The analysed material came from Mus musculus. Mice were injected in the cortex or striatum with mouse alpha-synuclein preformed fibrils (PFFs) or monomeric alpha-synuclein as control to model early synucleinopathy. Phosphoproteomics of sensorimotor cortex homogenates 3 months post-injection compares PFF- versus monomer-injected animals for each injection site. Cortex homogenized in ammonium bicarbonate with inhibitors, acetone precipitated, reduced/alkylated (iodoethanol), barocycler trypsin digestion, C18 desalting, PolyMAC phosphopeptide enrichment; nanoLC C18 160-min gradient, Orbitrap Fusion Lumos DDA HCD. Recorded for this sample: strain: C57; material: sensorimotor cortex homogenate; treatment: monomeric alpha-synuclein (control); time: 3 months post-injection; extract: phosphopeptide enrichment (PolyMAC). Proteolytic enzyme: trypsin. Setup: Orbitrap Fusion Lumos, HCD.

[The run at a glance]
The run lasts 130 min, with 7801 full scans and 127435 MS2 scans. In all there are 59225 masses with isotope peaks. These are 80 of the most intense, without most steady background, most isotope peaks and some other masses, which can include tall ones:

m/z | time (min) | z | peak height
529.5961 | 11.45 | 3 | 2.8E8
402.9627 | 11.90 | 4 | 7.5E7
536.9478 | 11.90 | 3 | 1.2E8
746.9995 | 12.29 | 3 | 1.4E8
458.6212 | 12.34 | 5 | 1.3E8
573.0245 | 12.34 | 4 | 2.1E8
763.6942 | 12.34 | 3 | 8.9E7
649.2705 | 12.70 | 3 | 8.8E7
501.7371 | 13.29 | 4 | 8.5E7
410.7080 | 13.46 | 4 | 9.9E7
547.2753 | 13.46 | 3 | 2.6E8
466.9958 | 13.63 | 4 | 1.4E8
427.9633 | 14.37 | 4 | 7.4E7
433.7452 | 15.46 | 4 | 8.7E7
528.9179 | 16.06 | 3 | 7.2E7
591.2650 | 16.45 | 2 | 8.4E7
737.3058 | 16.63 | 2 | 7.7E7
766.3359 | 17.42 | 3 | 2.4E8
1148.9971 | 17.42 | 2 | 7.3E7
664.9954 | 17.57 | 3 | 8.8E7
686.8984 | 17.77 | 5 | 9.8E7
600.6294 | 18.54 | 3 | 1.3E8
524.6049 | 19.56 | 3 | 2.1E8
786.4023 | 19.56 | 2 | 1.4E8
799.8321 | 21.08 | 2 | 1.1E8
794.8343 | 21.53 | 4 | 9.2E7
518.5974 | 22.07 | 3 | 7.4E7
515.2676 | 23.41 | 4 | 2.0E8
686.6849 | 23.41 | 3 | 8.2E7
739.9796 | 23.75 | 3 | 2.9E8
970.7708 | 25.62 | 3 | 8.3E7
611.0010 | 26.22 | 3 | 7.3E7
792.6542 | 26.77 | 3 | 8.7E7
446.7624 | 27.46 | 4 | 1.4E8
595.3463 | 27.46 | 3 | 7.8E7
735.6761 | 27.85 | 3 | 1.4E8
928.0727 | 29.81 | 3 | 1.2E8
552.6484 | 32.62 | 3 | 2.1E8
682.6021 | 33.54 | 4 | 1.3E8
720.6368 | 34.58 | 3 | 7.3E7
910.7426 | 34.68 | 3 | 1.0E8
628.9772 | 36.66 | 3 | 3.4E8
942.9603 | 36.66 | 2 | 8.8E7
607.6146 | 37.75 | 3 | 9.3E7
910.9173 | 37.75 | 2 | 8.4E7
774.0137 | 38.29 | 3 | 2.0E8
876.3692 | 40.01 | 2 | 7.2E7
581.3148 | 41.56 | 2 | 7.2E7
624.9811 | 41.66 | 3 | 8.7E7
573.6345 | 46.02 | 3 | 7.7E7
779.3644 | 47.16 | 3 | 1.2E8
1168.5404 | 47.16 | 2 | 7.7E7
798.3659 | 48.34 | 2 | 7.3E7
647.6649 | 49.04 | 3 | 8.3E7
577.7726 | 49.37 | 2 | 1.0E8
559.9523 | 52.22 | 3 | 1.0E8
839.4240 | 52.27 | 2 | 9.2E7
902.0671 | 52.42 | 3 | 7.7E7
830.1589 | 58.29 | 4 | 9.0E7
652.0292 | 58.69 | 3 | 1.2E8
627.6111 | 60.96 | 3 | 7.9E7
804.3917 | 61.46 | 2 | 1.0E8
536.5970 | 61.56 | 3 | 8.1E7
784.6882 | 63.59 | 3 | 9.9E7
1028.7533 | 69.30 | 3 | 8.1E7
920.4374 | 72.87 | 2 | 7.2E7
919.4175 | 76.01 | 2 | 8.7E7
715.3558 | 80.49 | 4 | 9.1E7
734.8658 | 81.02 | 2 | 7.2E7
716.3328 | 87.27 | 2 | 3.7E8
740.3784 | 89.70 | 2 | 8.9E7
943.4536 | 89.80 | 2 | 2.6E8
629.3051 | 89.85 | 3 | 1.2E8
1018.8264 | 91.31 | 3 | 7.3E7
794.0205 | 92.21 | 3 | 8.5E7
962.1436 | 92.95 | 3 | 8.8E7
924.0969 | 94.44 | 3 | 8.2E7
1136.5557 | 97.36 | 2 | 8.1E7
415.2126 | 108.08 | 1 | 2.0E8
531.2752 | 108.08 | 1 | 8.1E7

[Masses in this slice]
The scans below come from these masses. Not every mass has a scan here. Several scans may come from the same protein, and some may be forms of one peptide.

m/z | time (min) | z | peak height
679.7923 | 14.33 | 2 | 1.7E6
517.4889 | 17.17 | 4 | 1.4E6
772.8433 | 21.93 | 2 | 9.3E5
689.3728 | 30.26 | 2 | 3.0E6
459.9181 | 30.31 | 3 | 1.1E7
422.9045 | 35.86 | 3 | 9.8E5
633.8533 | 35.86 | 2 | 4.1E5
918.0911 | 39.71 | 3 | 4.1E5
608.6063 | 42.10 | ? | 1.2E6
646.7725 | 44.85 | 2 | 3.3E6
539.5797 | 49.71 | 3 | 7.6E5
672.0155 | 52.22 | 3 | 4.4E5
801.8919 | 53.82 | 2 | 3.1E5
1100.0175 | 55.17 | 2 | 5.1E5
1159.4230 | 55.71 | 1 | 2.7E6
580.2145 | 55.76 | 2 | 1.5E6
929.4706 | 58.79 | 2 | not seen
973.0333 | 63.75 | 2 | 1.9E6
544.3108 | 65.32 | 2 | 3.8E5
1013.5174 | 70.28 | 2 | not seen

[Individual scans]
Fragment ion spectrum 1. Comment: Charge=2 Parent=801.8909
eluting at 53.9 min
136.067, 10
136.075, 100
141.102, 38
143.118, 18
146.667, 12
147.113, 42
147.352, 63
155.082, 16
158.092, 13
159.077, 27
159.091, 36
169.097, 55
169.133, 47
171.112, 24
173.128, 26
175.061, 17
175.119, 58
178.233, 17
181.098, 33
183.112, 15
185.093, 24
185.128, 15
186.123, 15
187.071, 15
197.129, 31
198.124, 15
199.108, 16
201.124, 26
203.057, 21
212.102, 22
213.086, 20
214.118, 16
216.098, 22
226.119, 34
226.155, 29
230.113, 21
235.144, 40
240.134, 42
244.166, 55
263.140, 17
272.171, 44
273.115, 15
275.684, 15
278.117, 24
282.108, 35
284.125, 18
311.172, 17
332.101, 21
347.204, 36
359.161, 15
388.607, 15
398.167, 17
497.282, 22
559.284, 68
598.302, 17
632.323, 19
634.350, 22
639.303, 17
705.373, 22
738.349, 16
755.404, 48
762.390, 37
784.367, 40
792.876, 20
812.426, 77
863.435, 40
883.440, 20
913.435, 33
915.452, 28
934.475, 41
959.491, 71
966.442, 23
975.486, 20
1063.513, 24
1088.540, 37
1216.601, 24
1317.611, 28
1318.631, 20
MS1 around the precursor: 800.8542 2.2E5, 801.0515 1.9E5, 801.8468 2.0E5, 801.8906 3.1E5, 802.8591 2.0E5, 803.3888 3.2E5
Leading candidate: none found

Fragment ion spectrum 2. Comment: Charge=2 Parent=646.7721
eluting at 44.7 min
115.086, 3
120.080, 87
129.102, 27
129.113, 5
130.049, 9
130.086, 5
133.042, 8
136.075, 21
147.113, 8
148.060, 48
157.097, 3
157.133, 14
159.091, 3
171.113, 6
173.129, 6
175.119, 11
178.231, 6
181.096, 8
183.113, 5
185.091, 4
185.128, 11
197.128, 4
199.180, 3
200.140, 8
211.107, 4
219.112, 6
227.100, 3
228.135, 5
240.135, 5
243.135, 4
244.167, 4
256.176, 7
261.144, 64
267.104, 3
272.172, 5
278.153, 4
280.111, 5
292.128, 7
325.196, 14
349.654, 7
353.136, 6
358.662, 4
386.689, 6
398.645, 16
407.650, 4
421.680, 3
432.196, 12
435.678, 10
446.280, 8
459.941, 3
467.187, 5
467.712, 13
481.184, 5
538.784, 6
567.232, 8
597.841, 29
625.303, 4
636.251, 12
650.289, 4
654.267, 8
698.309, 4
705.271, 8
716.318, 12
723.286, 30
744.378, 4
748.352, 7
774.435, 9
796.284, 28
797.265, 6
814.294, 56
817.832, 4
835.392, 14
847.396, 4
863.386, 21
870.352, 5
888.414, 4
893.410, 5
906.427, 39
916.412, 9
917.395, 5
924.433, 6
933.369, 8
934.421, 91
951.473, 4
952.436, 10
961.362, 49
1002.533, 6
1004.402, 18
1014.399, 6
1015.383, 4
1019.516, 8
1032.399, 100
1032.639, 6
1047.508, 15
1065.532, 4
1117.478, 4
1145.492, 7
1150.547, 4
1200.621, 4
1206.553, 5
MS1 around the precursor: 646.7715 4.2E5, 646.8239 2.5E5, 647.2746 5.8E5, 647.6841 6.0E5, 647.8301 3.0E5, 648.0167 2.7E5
Leading candidate: RVS(ph)SGSC(cam)FALE
Certainty: 0.75
Other contenders: RVSS(ph)GSC(cam)FALE 0.20
The fragments leave the site open.
Protein: Mitochondrial carrier homolog 1 (Mtch1, Q791T5)
Fragment ions (best match): 148.060 is y1, 261.144 is y2, 870.352 is y8, 256.176 is b2, 567.232 is b5, 654.267 is b6, 814.294 is b7, 407.650 is b7²⁺, 961.362 is b8, 481.184 is b8²⁺, 1032.399 is b9, 1145.492 is b10, 130.049 is y1-H2O, 243.135 is y2-H2O, 325.196 is b3-H3PO4, 636.251 is b6-H2O, 716.318 is b7-H3PO4, 796.284 is b7-H2O, 797.265 is b7-NH3, 358.662 is b7-H3PO4²⁺, 398.645 is b7-H2O²⁺, 863.386 is b8-H3PO4, 432.196 is b8-H3PO4²⁺, 934.421 is b9-H3PO4, 1014.399 is b9-H2O, 1015.383 is b9-NH3, 467.712 is b9-H3PO4²⁺, 1047.508 is b10-H3PO4, 129.113 is a1, 933.369 is a8, 1004.402 is a9, 157.133 is internal AL-CO, 185.128 is internal AL, 219.112 is internal FA, 120.080 is immonium F, 133.042 is immonium C(cam)

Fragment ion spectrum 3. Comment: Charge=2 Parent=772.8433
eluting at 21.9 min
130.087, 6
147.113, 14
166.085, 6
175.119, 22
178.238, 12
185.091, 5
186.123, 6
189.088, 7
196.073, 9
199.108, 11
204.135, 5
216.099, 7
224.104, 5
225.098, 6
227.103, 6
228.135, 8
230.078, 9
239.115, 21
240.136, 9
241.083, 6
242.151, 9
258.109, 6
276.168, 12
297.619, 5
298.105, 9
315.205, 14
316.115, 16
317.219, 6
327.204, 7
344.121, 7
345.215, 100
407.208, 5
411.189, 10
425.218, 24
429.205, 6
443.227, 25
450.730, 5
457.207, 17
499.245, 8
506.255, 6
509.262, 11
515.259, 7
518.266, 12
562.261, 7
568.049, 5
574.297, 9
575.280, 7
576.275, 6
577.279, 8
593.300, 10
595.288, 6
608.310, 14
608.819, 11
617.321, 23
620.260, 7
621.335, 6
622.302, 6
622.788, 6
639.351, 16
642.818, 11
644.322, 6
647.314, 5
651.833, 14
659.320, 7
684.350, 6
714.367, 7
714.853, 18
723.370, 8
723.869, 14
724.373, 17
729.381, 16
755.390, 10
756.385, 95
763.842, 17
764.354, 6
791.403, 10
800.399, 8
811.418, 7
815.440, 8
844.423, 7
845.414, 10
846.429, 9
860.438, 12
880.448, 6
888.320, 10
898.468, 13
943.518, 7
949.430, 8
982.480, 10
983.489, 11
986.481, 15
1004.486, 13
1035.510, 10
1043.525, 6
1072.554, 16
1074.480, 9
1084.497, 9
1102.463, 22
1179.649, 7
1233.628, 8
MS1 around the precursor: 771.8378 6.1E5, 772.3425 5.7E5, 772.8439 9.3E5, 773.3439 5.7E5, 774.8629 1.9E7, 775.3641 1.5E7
Leading candidate: GSS(ph)PTHSATPVHTSV
Certainty: 0.90
Other contenders: GS(ph)SPTHSATPVHTSV 0.05
The fragments leave the site open.
Protein: Phosphatidylinositol-3-phosphate phosphatase MTMR1 (Mtmr1, Q9Z2C4)
Fragment ions (best match): 443.227 is y4, 639.351 is y6, 898.468 is y9, 1035.510 is y10, 518.266 is y10²⁺, 1233.628 is y12, 617.321 is y12²⁺, 1102.463 is b11, 620.260 is b12²⁺, 425.218 is y4-H2O, 621.335 is y6-H2O, 880.448 is y9-H2O, 509.262 is y10-H2O²⁺, 608.310 is y12-H2O²⁺, 651.833 is y13-H3PO4²⁺, 888.320 is b9-H2O, 1004.486 is b11-H3PO4, 763.842 is precursor-H2O²⁺, 595.288 is internal PTHSAT

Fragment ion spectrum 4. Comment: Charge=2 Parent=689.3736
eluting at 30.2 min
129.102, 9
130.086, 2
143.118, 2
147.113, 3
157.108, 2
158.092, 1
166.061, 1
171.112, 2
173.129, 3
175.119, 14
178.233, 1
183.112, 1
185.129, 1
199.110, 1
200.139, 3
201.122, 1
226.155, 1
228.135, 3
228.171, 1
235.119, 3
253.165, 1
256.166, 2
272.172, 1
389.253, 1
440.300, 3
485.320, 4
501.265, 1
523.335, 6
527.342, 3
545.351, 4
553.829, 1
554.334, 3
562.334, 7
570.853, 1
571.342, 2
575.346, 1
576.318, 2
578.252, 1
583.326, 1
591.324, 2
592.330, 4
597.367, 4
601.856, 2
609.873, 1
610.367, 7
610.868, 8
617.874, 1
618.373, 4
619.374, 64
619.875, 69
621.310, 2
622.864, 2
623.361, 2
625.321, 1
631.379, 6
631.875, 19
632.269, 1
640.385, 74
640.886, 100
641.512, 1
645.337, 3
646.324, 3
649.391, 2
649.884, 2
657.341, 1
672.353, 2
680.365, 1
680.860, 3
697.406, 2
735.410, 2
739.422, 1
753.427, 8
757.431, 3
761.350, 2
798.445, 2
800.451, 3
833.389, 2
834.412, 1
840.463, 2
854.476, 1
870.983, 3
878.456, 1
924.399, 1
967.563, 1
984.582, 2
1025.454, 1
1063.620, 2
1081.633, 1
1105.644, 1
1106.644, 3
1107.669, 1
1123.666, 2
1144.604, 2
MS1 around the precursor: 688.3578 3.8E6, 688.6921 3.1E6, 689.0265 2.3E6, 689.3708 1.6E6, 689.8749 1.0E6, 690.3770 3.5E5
Leading candidate: GILRT(ph)PDTIRR
Certainty: 0.95
Other contenders: GILRTPDT(ph)IRR 0.05
The fragments leave the site open.
Protein: Clathrin heavy chain 1 (Cltc, Q68FD5)
Fragment ions (best match): 175.119 is y1, 545.351 is y4, 757.431 is y6, 171.112 is b2, 440.300 is b4, 621.310 is b5, 833.389 is b7, 157.108 is y1-H2O, 158.092 is y1-NH3, 527.342 is y4-H2O, 739.422 is y6-H2O, 840.463 is y7-H3PO4, 523.335 is b5-H3PO4, 735.410 is b7-H3PO4, 1105.644 is b10-H3PO4, 143.118 is a2, 640.385 is precursor-H3PO4²⁺, 680.365 is precursor-H2O²⁺, 680.860 is precursor-NH3²⁺, 640.886 is precursor-H3PO4²⁺ M+1

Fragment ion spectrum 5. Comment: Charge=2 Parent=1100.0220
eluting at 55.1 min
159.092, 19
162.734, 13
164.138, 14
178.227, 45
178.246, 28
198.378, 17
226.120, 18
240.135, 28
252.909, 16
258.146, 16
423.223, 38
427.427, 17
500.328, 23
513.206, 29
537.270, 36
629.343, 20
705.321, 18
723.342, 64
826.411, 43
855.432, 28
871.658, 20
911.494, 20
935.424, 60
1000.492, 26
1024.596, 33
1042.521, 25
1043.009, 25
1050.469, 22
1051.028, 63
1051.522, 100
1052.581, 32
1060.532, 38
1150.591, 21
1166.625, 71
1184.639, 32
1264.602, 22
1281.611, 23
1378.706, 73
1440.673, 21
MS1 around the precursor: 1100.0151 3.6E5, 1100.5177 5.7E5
Leading candidate: TKENRQS(ph)IINPDWNFEK
Certainty: 0.85
Other contenders: T(ph)KENRQSIINPDWNFEK 0.10
The fragments leave the site open.
Protein: Vesicle-fusing ATPase (Nsf, P46460)
Fragment ions (best match): 423.223 is y3, 537.270 is y4, 723.342 is y5, 935.424 is y7, 629.343 is b5, 1264.602 is b10, 258.146 is y2-H2O, 1000.492 is y16-H3PO4²⁺, 826.411 is b7-H3PO4, 1052.581 is b9-H3PO4, 1166.625 is b10-H3PO4, 1378.706 is b12-H3PO4, 1051.028 is precursor-H3PO4²⁺, 513.206 is internal NPDW, 159.092 is immonium W, 1051.522 is precursor-H3PO4²⁺ M+1

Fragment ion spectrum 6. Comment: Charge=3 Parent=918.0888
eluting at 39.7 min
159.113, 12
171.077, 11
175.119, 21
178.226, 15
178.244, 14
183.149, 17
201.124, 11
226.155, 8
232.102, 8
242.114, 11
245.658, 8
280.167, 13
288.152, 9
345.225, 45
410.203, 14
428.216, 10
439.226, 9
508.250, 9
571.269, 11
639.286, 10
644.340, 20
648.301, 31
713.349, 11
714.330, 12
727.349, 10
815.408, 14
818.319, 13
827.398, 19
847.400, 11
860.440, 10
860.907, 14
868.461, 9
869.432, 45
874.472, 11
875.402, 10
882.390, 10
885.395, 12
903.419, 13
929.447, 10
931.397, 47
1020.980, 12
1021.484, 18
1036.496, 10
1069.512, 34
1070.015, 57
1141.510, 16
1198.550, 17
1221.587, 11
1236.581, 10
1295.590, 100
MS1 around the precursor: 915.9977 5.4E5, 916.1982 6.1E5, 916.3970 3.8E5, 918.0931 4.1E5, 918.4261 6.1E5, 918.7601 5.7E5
Leading candidate: ISHTS(ph)PDIPLSTQPGGQENC(cam)AHAVR
Certainty: 0.95
Protein: Synaptotagmin-9 (Syt9, Q9R0N9)
Fragment ions: 175.119 is y1, 345.225 is y3, 713.349 is y6, 827.398 is y7, 1198.550 is y11, 1295.590 is y12, 648.301 is y12²⁺, 201.124 is b2, 439.226 is b4, 818.319 is b7, 931.397 is b8, 1141.510 is b10, 571.269 is b10²⁺, 639.286 is y12-H2O²⁺, 508.250 is b5-H3PO4

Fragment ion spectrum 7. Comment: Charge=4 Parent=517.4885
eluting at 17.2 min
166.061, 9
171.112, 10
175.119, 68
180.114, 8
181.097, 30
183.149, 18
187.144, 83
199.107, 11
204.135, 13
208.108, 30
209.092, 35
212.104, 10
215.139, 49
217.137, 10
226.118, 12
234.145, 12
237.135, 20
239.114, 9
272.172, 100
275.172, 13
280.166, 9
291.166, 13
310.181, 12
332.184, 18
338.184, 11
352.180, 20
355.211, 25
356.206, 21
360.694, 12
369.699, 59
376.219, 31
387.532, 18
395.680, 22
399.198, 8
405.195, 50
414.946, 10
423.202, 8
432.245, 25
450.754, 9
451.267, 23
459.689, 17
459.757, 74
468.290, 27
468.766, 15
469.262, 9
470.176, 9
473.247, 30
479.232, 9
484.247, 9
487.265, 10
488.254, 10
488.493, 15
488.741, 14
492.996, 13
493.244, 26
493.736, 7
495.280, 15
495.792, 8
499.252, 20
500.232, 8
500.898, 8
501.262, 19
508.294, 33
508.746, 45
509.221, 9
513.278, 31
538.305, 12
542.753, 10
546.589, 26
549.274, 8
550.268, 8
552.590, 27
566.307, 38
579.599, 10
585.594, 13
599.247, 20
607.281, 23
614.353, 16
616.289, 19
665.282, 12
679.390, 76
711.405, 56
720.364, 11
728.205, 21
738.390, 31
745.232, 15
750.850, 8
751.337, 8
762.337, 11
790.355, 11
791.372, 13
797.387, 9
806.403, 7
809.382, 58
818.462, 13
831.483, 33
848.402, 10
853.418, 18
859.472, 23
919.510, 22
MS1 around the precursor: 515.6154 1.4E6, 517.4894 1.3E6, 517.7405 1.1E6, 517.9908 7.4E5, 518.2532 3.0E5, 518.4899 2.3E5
Leading candidate: TLVHSSS(ph)DGHIDPQHTAGK
Certainty: 0.50
Other contenders: TLVHSS(ph)SDGHIDPQHTAGK 0.40; TLVHS(ph)SSDGHIDPQHTAGK 0.10
The fragments leave the site open.
Protein: TGF-beta-activated kinase 1 and MAP3K7-binding protein 3 (Tab3, Q571K4)
Fragment ions (best match): 204.135 is y2, 275.172 is y3, 376.219 is y4, 513.278 is y5, 738.390 is y7, 369.699 is y7²⁺, 853.418 is y8, 387.532 is y11³⁺, 215.139 is b2, 451.267 is b4, 538.305 is b5, 665.282 is b12²⁺, 360.694 is y7-H2O²⁺, 809.382 is b8-H3PO4, 405.195 is b8-H3PO4²⁺, 616.289 is b12-H3PO4²⁺, 187.144 is a2, 492.996 is precursor-H3PO4⁴⁺, 423.202 is internal DGHI, 493.244 is precursor-H3PO4⁴⁺ M+1

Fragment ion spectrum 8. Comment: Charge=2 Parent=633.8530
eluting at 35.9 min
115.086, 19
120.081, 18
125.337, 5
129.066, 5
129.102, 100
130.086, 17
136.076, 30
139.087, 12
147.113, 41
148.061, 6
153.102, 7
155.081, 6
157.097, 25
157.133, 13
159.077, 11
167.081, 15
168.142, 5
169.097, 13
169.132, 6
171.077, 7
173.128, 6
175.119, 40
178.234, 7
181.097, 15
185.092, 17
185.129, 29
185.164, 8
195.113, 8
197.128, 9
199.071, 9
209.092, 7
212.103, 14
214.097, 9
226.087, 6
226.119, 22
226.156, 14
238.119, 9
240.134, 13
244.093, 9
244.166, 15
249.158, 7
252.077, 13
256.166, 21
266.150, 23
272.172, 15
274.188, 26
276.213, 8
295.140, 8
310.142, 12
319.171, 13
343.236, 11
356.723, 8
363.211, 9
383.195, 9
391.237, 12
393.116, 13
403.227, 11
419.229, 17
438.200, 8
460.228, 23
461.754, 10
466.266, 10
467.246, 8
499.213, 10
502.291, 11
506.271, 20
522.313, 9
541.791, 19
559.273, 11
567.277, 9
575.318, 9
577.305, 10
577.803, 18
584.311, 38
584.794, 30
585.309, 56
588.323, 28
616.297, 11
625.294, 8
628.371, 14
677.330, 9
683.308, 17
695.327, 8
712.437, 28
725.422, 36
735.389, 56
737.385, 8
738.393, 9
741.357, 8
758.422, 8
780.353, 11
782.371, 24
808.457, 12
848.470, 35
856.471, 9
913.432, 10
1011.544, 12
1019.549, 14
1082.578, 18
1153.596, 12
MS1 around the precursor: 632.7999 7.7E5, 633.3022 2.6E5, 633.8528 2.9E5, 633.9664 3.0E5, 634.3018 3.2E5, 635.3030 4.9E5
Leading candidate: IAAYLFKGNNR
Certainty: 0.99
Protein: Clathrin heavy chain 1 (Cltc, Q68FD5)
Fragment ions: 175.119 is y1, 460.228 is y4, 588.323 is y5, 735.389 is y6, 848.470 is y7, 1011.544 is y8, 506.271 is y8²⁺, 1082.578 is y9, 541.791 is y9²⁺, 1153.596 is y10, 577.305 is y10²⁺, 185.129 is b2, 256.166 is b3, 419.229 is b4, 157.133 is a2, 391.237 is a4, 120.081 is immonium F, 136.076 is immonium Y

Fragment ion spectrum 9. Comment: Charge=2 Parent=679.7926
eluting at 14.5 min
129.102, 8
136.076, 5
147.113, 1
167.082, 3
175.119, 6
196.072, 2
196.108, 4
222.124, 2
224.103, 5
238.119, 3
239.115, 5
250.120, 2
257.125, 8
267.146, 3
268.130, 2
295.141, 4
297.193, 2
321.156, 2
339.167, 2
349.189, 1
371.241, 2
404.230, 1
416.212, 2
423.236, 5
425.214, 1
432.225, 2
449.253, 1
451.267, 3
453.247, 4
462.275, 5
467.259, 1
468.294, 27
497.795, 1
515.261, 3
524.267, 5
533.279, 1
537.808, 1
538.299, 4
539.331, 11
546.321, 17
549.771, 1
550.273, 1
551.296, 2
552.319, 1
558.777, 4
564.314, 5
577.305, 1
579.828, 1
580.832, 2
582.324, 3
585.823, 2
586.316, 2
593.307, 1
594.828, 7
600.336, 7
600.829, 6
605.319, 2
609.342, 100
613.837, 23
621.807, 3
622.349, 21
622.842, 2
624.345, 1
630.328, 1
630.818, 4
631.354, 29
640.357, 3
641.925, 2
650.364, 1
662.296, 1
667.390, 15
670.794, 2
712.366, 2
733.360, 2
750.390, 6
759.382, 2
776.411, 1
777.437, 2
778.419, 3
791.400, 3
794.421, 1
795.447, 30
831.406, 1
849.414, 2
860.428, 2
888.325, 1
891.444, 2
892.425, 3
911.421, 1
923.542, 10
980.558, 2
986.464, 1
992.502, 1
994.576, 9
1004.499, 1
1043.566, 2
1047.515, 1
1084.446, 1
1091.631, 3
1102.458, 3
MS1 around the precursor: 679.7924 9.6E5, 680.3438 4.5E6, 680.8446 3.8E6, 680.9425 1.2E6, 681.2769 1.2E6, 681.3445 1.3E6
Leading candidate: GSS(ph)PTHSATPVHT
Certainty: 0.45
Protein: Phosphatidylinositol-3-phosphate phosphatase MTMR1 (Mtmr1, Q9Z2C4), if the peptide is right
Fragment ions: 257.125 is y2, 453.247 is y4, 712.366 is y7, 849.414 is y8, 425.214 is y8²⁺, 1047.515 is y10, 524.267 is y10²⁺, 1102.458 is b11, 239.115 is y2-H2O, 831.406 is y8-H2O, 416.212 is y8-H2O²⁺, 515.261 is y10-H2O²⁺, 558.777 is y11-H3PO4²⁺, 888.325 is b9-H2O, 1084.446 is b11-H2O, 670.794 is precursor-H2O²⁺

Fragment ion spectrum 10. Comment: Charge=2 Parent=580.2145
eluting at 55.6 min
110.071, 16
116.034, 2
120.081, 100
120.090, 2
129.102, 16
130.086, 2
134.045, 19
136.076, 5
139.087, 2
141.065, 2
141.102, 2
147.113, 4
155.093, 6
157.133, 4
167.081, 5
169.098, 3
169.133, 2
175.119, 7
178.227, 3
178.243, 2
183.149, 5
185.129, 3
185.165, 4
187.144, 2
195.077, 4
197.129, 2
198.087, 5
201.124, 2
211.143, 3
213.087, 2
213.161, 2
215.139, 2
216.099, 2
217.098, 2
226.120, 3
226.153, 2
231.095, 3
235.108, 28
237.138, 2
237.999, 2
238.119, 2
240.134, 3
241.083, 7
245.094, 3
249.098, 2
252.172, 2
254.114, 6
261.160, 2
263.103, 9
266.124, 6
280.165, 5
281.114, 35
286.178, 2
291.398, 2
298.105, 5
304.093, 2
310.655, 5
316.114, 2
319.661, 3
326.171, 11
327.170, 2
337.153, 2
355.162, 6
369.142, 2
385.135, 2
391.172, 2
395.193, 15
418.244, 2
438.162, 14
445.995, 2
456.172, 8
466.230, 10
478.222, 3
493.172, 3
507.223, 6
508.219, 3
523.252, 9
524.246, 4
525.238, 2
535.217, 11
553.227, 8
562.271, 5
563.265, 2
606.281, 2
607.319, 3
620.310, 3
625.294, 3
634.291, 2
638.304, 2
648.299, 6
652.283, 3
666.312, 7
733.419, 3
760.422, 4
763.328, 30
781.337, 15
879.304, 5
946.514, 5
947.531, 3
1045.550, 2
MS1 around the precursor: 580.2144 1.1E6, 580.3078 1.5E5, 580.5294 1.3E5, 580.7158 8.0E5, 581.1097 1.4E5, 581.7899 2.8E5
Leading candidate: EEGAS(ph)PLDFD
Certainty: 0.99
Protein: Vesicle-fusing ATPase (Nsf, P46460)
Fragment ions: 134.045 is y1, 281.114 is y2, 606.281 is y5, 316.114 is b3, 116.034 is y1-H2O, 263.103 is y2-H2O, 241.083 is b2-H2O, 298.105 is b3-H2O, 369.142 is b4-H2O, 456.172 is b5-H3PO4, 553.227 is b6-H3PO4, 666.312 is b7-H3PO4, 781.337 is b8-H3PO4, 231.095 is a2, 326.171 is internal PLD, 493.172 is internal S(ph)PLD, 120.081 is immonium F

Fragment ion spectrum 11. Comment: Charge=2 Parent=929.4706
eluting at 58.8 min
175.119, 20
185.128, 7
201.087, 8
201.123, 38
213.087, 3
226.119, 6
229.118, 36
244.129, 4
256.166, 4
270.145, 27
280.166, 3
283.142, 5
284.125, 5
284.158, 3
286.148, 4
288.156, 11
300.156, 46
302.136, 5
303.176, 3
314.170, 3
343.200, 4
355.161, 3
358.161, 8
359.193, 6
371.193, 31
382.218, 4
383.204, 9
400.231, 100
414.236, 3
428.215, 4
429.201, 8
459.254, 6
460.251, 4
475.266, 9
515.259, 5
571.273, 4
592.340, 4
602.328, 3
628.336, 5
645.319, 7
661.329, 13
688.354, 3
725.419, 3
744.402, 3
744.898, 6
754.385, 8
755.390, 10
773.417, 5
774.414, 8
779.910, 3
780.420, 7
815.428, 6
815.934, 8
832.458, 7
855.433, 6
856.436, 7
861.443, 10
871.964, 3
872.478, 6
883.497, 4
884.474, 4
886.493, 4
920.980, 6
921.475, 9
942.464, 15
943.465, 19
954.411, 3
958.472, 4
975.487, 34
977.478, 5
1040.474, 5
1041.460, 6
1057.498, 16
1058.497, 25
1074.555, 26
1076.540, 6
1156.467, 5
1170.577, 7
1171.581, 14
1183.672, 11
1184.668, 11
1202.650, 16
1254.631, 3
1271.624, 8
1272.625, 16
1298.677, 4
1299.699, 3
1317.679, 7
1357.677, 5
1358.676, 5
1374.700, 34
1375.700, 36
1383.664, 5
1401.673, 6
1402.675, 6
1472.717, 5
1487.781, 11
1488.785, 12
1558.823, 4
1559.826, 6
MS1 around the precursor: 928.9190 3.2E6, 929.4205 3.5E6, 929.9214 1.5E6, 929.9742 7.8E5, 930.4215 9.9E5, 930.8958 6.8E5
Leading candidate: DIEAMDPSILKGEPASGK
Certainty: 0.90
Protein: Vesicle-fusing ATPase (Nsf, P46460)
Fragment ions: 459.254 is y5, 645.319 is y7, 773.417 is y8, 886.493 is y9, 1183.672 is y12, 592.340 is y12²⁺, 1298.677 is y13, 871.964 is y17²⁺, 229.118 is b2, 358.161 is b3, 429.201 is b4, 571.273 is y6-NH3, 954.411 is b9-H2O, 201.123 is a2, 1184.668 is y12 M+1
Likely also present: DLAALGDKVNSLGETAQR [z=2] - 175.119 is y1, 300.156 is b3, 303.176 is y2, 371.193 is b4, 475.266 is y4, 661.329 is y6, 774.414 is y7, 861.443 is y8, 975.487 is y9, 1074.555 is y10, 1202.650 is y11, 1317.679 is y12, 1374.700 is y13, 1487.781 is y14, 1558.823 is y15

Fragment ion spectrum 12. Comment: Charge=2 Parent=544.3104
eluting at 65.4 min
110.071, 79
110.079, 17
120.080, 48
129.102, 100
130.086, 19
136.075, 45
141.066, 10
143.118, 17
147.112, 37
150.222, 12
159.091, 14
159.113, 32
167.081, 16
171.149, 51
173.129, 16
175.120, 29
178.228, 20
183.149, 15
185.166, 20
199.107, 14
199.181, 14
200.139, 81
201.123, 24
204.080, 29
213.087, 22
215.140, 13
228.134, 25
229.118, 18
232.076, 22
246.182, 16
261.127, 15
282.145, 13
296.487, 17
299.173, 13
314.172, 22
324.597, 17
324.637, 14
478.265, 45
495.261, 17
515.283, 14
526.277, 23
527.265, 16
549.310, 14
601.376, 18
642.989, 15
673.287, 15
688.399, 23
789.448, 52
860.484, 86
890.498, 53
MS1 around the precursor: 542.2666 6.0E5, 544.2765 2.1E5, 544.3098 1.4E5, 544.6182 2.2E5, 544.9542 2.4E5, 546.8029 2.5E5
Leading candidate: NLATSLAELR
Certainty: 0.85
Protein: Talin-2 (Tln2, Q71LX4)
Fragment ions: 175.120 is y1, 601.376 is y5, 688.399 is y6, 789.448 is y7, 860.484 is y8, 228.134 is b2, 299.173 is b3, 282.145 is b3-NH3, 200.139 is a2, 314.172 is internal LAE

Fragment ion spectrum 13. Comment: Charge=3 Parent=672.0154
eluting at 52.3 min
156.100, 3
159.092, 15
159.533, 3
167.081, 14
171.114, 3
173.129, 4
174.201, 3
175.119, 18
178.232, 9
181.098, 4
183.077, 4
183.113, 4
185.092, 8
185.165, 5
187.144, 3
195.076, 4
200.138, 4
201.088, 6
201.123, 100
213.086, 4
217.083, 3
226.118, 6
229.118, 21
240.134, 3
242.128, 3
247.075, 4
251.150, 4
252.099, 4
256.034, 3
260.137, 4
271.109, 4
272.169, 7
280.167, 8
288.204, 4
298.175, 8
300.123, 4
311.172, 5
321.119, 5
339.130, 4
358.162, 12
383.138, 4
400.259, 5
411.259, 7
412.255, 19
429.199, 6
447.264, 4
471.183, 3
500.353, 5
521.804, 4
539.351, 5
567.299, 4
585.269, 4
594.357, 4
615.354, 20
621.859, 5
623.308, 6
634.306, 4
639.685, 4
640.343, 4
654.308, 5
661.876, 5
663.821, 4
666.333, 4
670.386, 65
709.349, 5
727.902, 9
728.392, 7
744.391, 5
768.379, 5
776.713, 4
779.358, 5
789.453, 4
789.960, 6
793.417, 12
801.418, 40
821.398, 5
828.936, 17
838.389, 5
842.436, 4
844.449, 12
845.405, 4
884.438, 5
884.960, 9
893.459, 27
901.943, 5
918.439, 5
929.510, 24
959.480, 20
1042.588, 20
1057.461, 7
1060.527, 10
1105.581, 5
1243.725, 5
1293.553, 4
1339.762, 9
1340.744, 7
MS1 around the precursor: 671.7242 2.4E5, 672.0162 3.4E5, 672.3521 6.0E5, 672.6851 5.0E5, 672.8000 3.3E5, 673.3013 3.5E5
Against scan 11, the neutral mass is about 156.10 Da heavier. Shared peaks include that scan's b2, b3 and b4. Shifted by that mass: scan 11's y5 to 615.354 (y6 here), y7 to 801.418 (y8 here), y8 to 929.510 (y9 here), y9 to 1042.588 (y10 here), y12 to 1339.762 (y13 here).
Leading candidate: DIEAMDPSILKGEPASGKR
Certainty: 0.99
Protein: Vesicle-fusing ATPase (Nsf, P46460)
Fragment ions: 175.119 is y1, 447.264 is y4, 615.354 is y6, 744.391 is y7, 801.418 is y8, 929.510 is y9, 1042.588 is y10, 521.804 is y10²⁺, 621.859 is y12²⁺, 1339.762 is y13, 670.386 is y13²⁺, 727.902 is y14²⁺, 793.417 is y15²⁺, 828.936 is y16²⁺, 893.459 is y17²⁺, 229.118 is b2, 358.162 is b3, 429.199 is b4, 661.876 is y13-NH3²⁺, 884.960 is y17-NH3²⁺, 201.123 is a2, 666.333 is precursor-NH3³⁺, 167.081 is internal PS-H2O, 183.077 is internal EA-H2O, 185.092 is internal PS, 201.088 is internal EA, 213.086 is internal DP, 247.075 is internal MD, 280.167 is internal PSI-H2O, 298.175 is internal PSI, 411.259 is internal PSIL, 539.351 is internal PSILK

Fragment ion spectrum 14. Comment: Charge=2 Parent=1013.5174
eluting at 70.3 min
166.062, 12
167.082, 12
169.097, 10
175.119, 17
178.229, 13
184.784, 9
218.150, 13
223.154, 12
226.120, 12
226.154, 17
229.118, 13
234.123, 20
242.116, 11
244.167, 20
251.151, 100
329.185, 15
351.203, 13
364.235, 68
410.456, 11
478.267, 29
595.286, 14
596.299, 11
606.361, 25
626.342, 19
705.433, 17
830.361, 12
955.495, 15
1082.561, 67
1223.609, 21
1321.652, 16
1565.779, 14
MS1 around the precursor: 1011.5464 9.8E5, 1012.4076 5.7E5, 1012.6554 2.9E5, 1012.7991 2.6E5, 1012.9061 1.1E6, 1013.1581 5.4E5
Leading candidate: LHIIEVGT(ph)PPTGNQPFPK as its M+1 isotope
Certainty: 0.90
Protein: Clathrin heavy chain 1 (Cltc, Q68FD5)
Fragment ions: 244.167 is y2, 1082.561 is y10, 251.151 is b2, 364.235 is b3, 606.361 is b5, 705.433 is b6, 226.154 is y2-H2O, 223.154 is a2, 226.120 is internal QP, 229.118 is internal EV, 595.286 is internal PPTGNQ

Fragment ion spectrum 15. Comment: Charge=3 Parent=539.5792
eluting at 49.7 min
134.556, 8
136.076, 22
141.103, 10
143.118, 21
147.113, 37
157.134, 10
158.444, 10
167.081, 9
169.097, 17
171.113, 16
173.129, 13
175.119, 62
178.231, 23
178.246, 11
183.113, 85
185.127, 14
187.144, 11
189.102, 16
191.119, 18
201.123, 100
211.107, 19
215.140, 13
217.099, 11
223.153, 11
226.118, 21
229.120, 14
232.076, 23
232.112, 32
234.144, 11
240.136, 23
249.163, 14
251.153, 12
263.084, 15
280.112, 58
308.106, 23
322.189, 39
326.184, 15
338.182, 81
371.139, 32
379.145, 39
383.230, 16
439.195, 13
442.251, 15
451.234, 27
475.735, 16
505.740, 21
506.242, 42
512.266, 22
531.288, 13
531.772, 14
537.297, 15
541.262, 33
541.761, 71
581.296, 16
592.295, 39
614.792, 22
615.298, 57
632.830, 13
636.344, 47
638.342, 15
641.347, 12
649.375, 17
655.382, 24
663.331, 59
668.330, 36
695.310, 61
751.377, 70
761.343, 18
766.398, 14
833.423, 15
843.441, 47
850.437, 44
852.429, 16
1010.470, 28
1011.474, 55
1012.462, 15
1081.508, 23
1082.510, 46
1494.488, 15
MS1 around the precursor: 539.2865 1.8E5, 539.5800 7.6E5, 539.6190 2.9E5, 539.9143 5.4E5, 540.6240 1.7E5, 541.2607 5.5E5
Leading candidate: EVC(cam)FAC(cam)VDGKEFR
Certainty: 0.99
Protein: Clathrin heavy chain 1 (Cltc, Q68FD5)
Fragment ions: 175.119 is y1, 322.189 is y2, 451.234 is y3, 226.118 is y3²⁺, 636.344 is y5, 751.377 is y6, 850.437 is y7, 1010.470 is y8, 505.740 is y8²⁺, 1081.508 is y9, 541.262 is y9²⁺, 614.792 is y10²⁺, 229.120 is b2, 833.423 is y7-NH3, 211.107 is b2-H2O, 371.139 is b3-H2O, 201.123 is a2, 379.145 is internal C(cam)FA

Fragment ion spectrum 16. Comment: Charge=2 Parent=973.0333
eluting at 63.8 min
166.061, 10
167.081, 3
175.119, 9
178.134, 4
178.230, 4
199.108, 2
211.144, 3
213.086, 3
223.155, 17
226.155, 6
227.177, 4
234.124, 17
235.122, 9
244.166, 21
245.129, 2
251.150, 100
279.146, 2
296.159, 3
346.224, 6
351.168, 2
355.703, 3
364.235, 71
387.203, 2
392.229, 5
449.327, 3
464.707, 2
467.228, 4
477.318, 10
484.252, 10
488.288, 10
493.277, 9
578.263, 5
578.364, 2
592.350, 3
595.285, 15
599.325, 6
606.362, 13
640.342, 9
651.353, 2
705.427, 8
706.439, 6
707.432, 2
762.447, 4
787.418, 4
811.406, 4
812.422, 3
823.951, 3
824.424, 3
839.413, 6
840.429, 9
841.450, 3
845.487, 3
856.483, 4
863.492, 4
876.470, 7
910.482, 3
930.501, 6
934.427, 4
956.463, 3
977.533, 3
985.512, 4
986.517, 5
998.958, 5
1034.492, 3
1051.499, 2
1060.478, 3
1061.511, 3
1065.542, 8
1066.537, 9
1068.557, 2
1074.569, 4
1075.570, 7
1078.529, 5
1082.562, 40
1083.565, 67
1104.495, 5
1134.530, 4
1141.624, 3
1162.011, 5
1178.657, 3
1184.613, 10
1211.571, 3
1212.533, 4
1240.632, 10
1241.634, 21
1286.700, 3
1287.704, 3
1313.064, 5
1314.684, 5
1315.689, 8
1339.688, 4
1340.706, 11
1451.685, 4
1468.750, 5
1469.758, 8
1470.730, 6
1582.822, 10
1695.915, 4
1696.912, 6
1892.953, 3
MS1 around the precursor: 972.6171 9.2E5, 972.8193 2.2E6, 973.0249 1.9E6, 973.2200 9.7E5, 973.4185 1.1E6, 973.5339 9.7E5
Leading candidate: LHIIEVGTPPTGNQPFPK
Certainty: 0.99
Protein: Clathrin heavy chain 1 (Cltc, Q68FD5)
Fragment ions: 244.166 is y2, 488.288 is y4, 787.418 is y7, 985.512 is y9, 1082.562 is y10, 1240.632 is y12, 1339.688 is y13, 1468.750 is y14, 251.150 is b2, 364.235 is b3, 477.318 is b4, 606.362 is b5, 705.427 is b6, 762.447 is b7, 863.492 is b8, 226.155 is y2-H2O, 599.325 is y5-NH3, 484.252 is y9-H2O²⁺, 1065.542 is y10-NH3, 346.224 is b3-H2O, 845.487 is b8-H2O, 223.155 is a2, 578.364 is a5, 199.108 is internal TP, 227.177 is internal II, 245.129 is internal PF, 296.159 is internal TPP, 467.228 is internal PPTGN, 493.277 is internal HIIE, 595.285 is internal PPTGNQ, 1066.537 is y10-NH3 M+1, 1469.758 is y14 M+1

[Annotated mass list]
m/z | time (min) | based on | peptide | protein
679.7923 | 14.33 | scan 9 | GSS(ph)PTHSATPVHT (only a guess) | Mtmr1, if the peptide is right
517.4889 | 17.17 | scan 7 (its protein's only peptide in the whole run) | TLVHSSS(ph)DGHIDPQHTAGK (site uncertain) | Tab3 (rests on one peptide)
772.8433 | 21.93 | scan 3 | GSS(ph)PTHSATPVHTSV (site uncertain) | Mtmr1
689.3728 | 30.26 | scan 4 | GILRT(ph)PDTIRR (site uncertain) | Cltc
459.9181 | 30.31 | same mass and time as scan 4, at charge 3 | GILRT(ph)PDTIRR (site uncertain) | Cltc
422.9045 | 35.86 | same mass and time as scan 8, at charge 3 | IAAYLFKGNNR | Cltc
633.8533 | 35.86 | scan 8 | IAAYLFKGNNR | Cltc
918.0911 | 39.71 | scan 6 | ISHTS(ph)PDIPLSTQPGGQENC(cam)AHAVR | Syt9
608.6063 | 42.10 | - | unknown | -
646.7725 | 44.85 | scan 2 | RVS(ph)SGSC(cam)FALE (site uncertain) | Mtch1
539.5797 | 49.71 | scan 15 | EVC(cam)FAC(cam)VDGKEFR | Cltc
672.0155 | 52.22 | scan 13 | DIEAMDPSILKGEPASGKR | Nsf
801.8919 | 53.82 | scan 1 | unknown | -
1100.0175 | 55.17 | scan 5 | TKENRQS(ph)IINPDWNFEK (site uncertain) | Nsf
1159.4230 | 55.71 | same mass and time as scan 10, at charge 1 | EEGAS(ph)PLDFD | Nsf
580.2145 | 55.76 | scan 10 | EEGAS(ph)PLDFD | Nsf
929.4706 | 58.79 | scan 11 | DIEAMDPSILKGEPASGK | Nsf
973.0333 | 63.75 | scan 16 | LHIIEVGTPPTGNQPFPK | Cltc
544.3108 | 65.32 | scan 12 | NLATSLAELR | Tln2
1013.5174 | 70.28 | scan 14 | LHIIEVGT(ph)PPTGNQPFPK as its M+1 isotope | Cltc

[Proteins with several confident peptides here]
- Scans 4, 8, 14, 15 and 16: 4 peptides of Clathrin heavy chain 1 (Cltc, Q68FD5). These scans cover residues 228-245, 390-400, 1255-1267 and 1510-1520 of its 1675 residues.
- Scans 5, 10, 11 and 13: 4 peptides of Vesicle-fusing ATPase (Nsf, P46460). These scans cover residues 151-169, 201-217 and 735-744 of its 744 residues.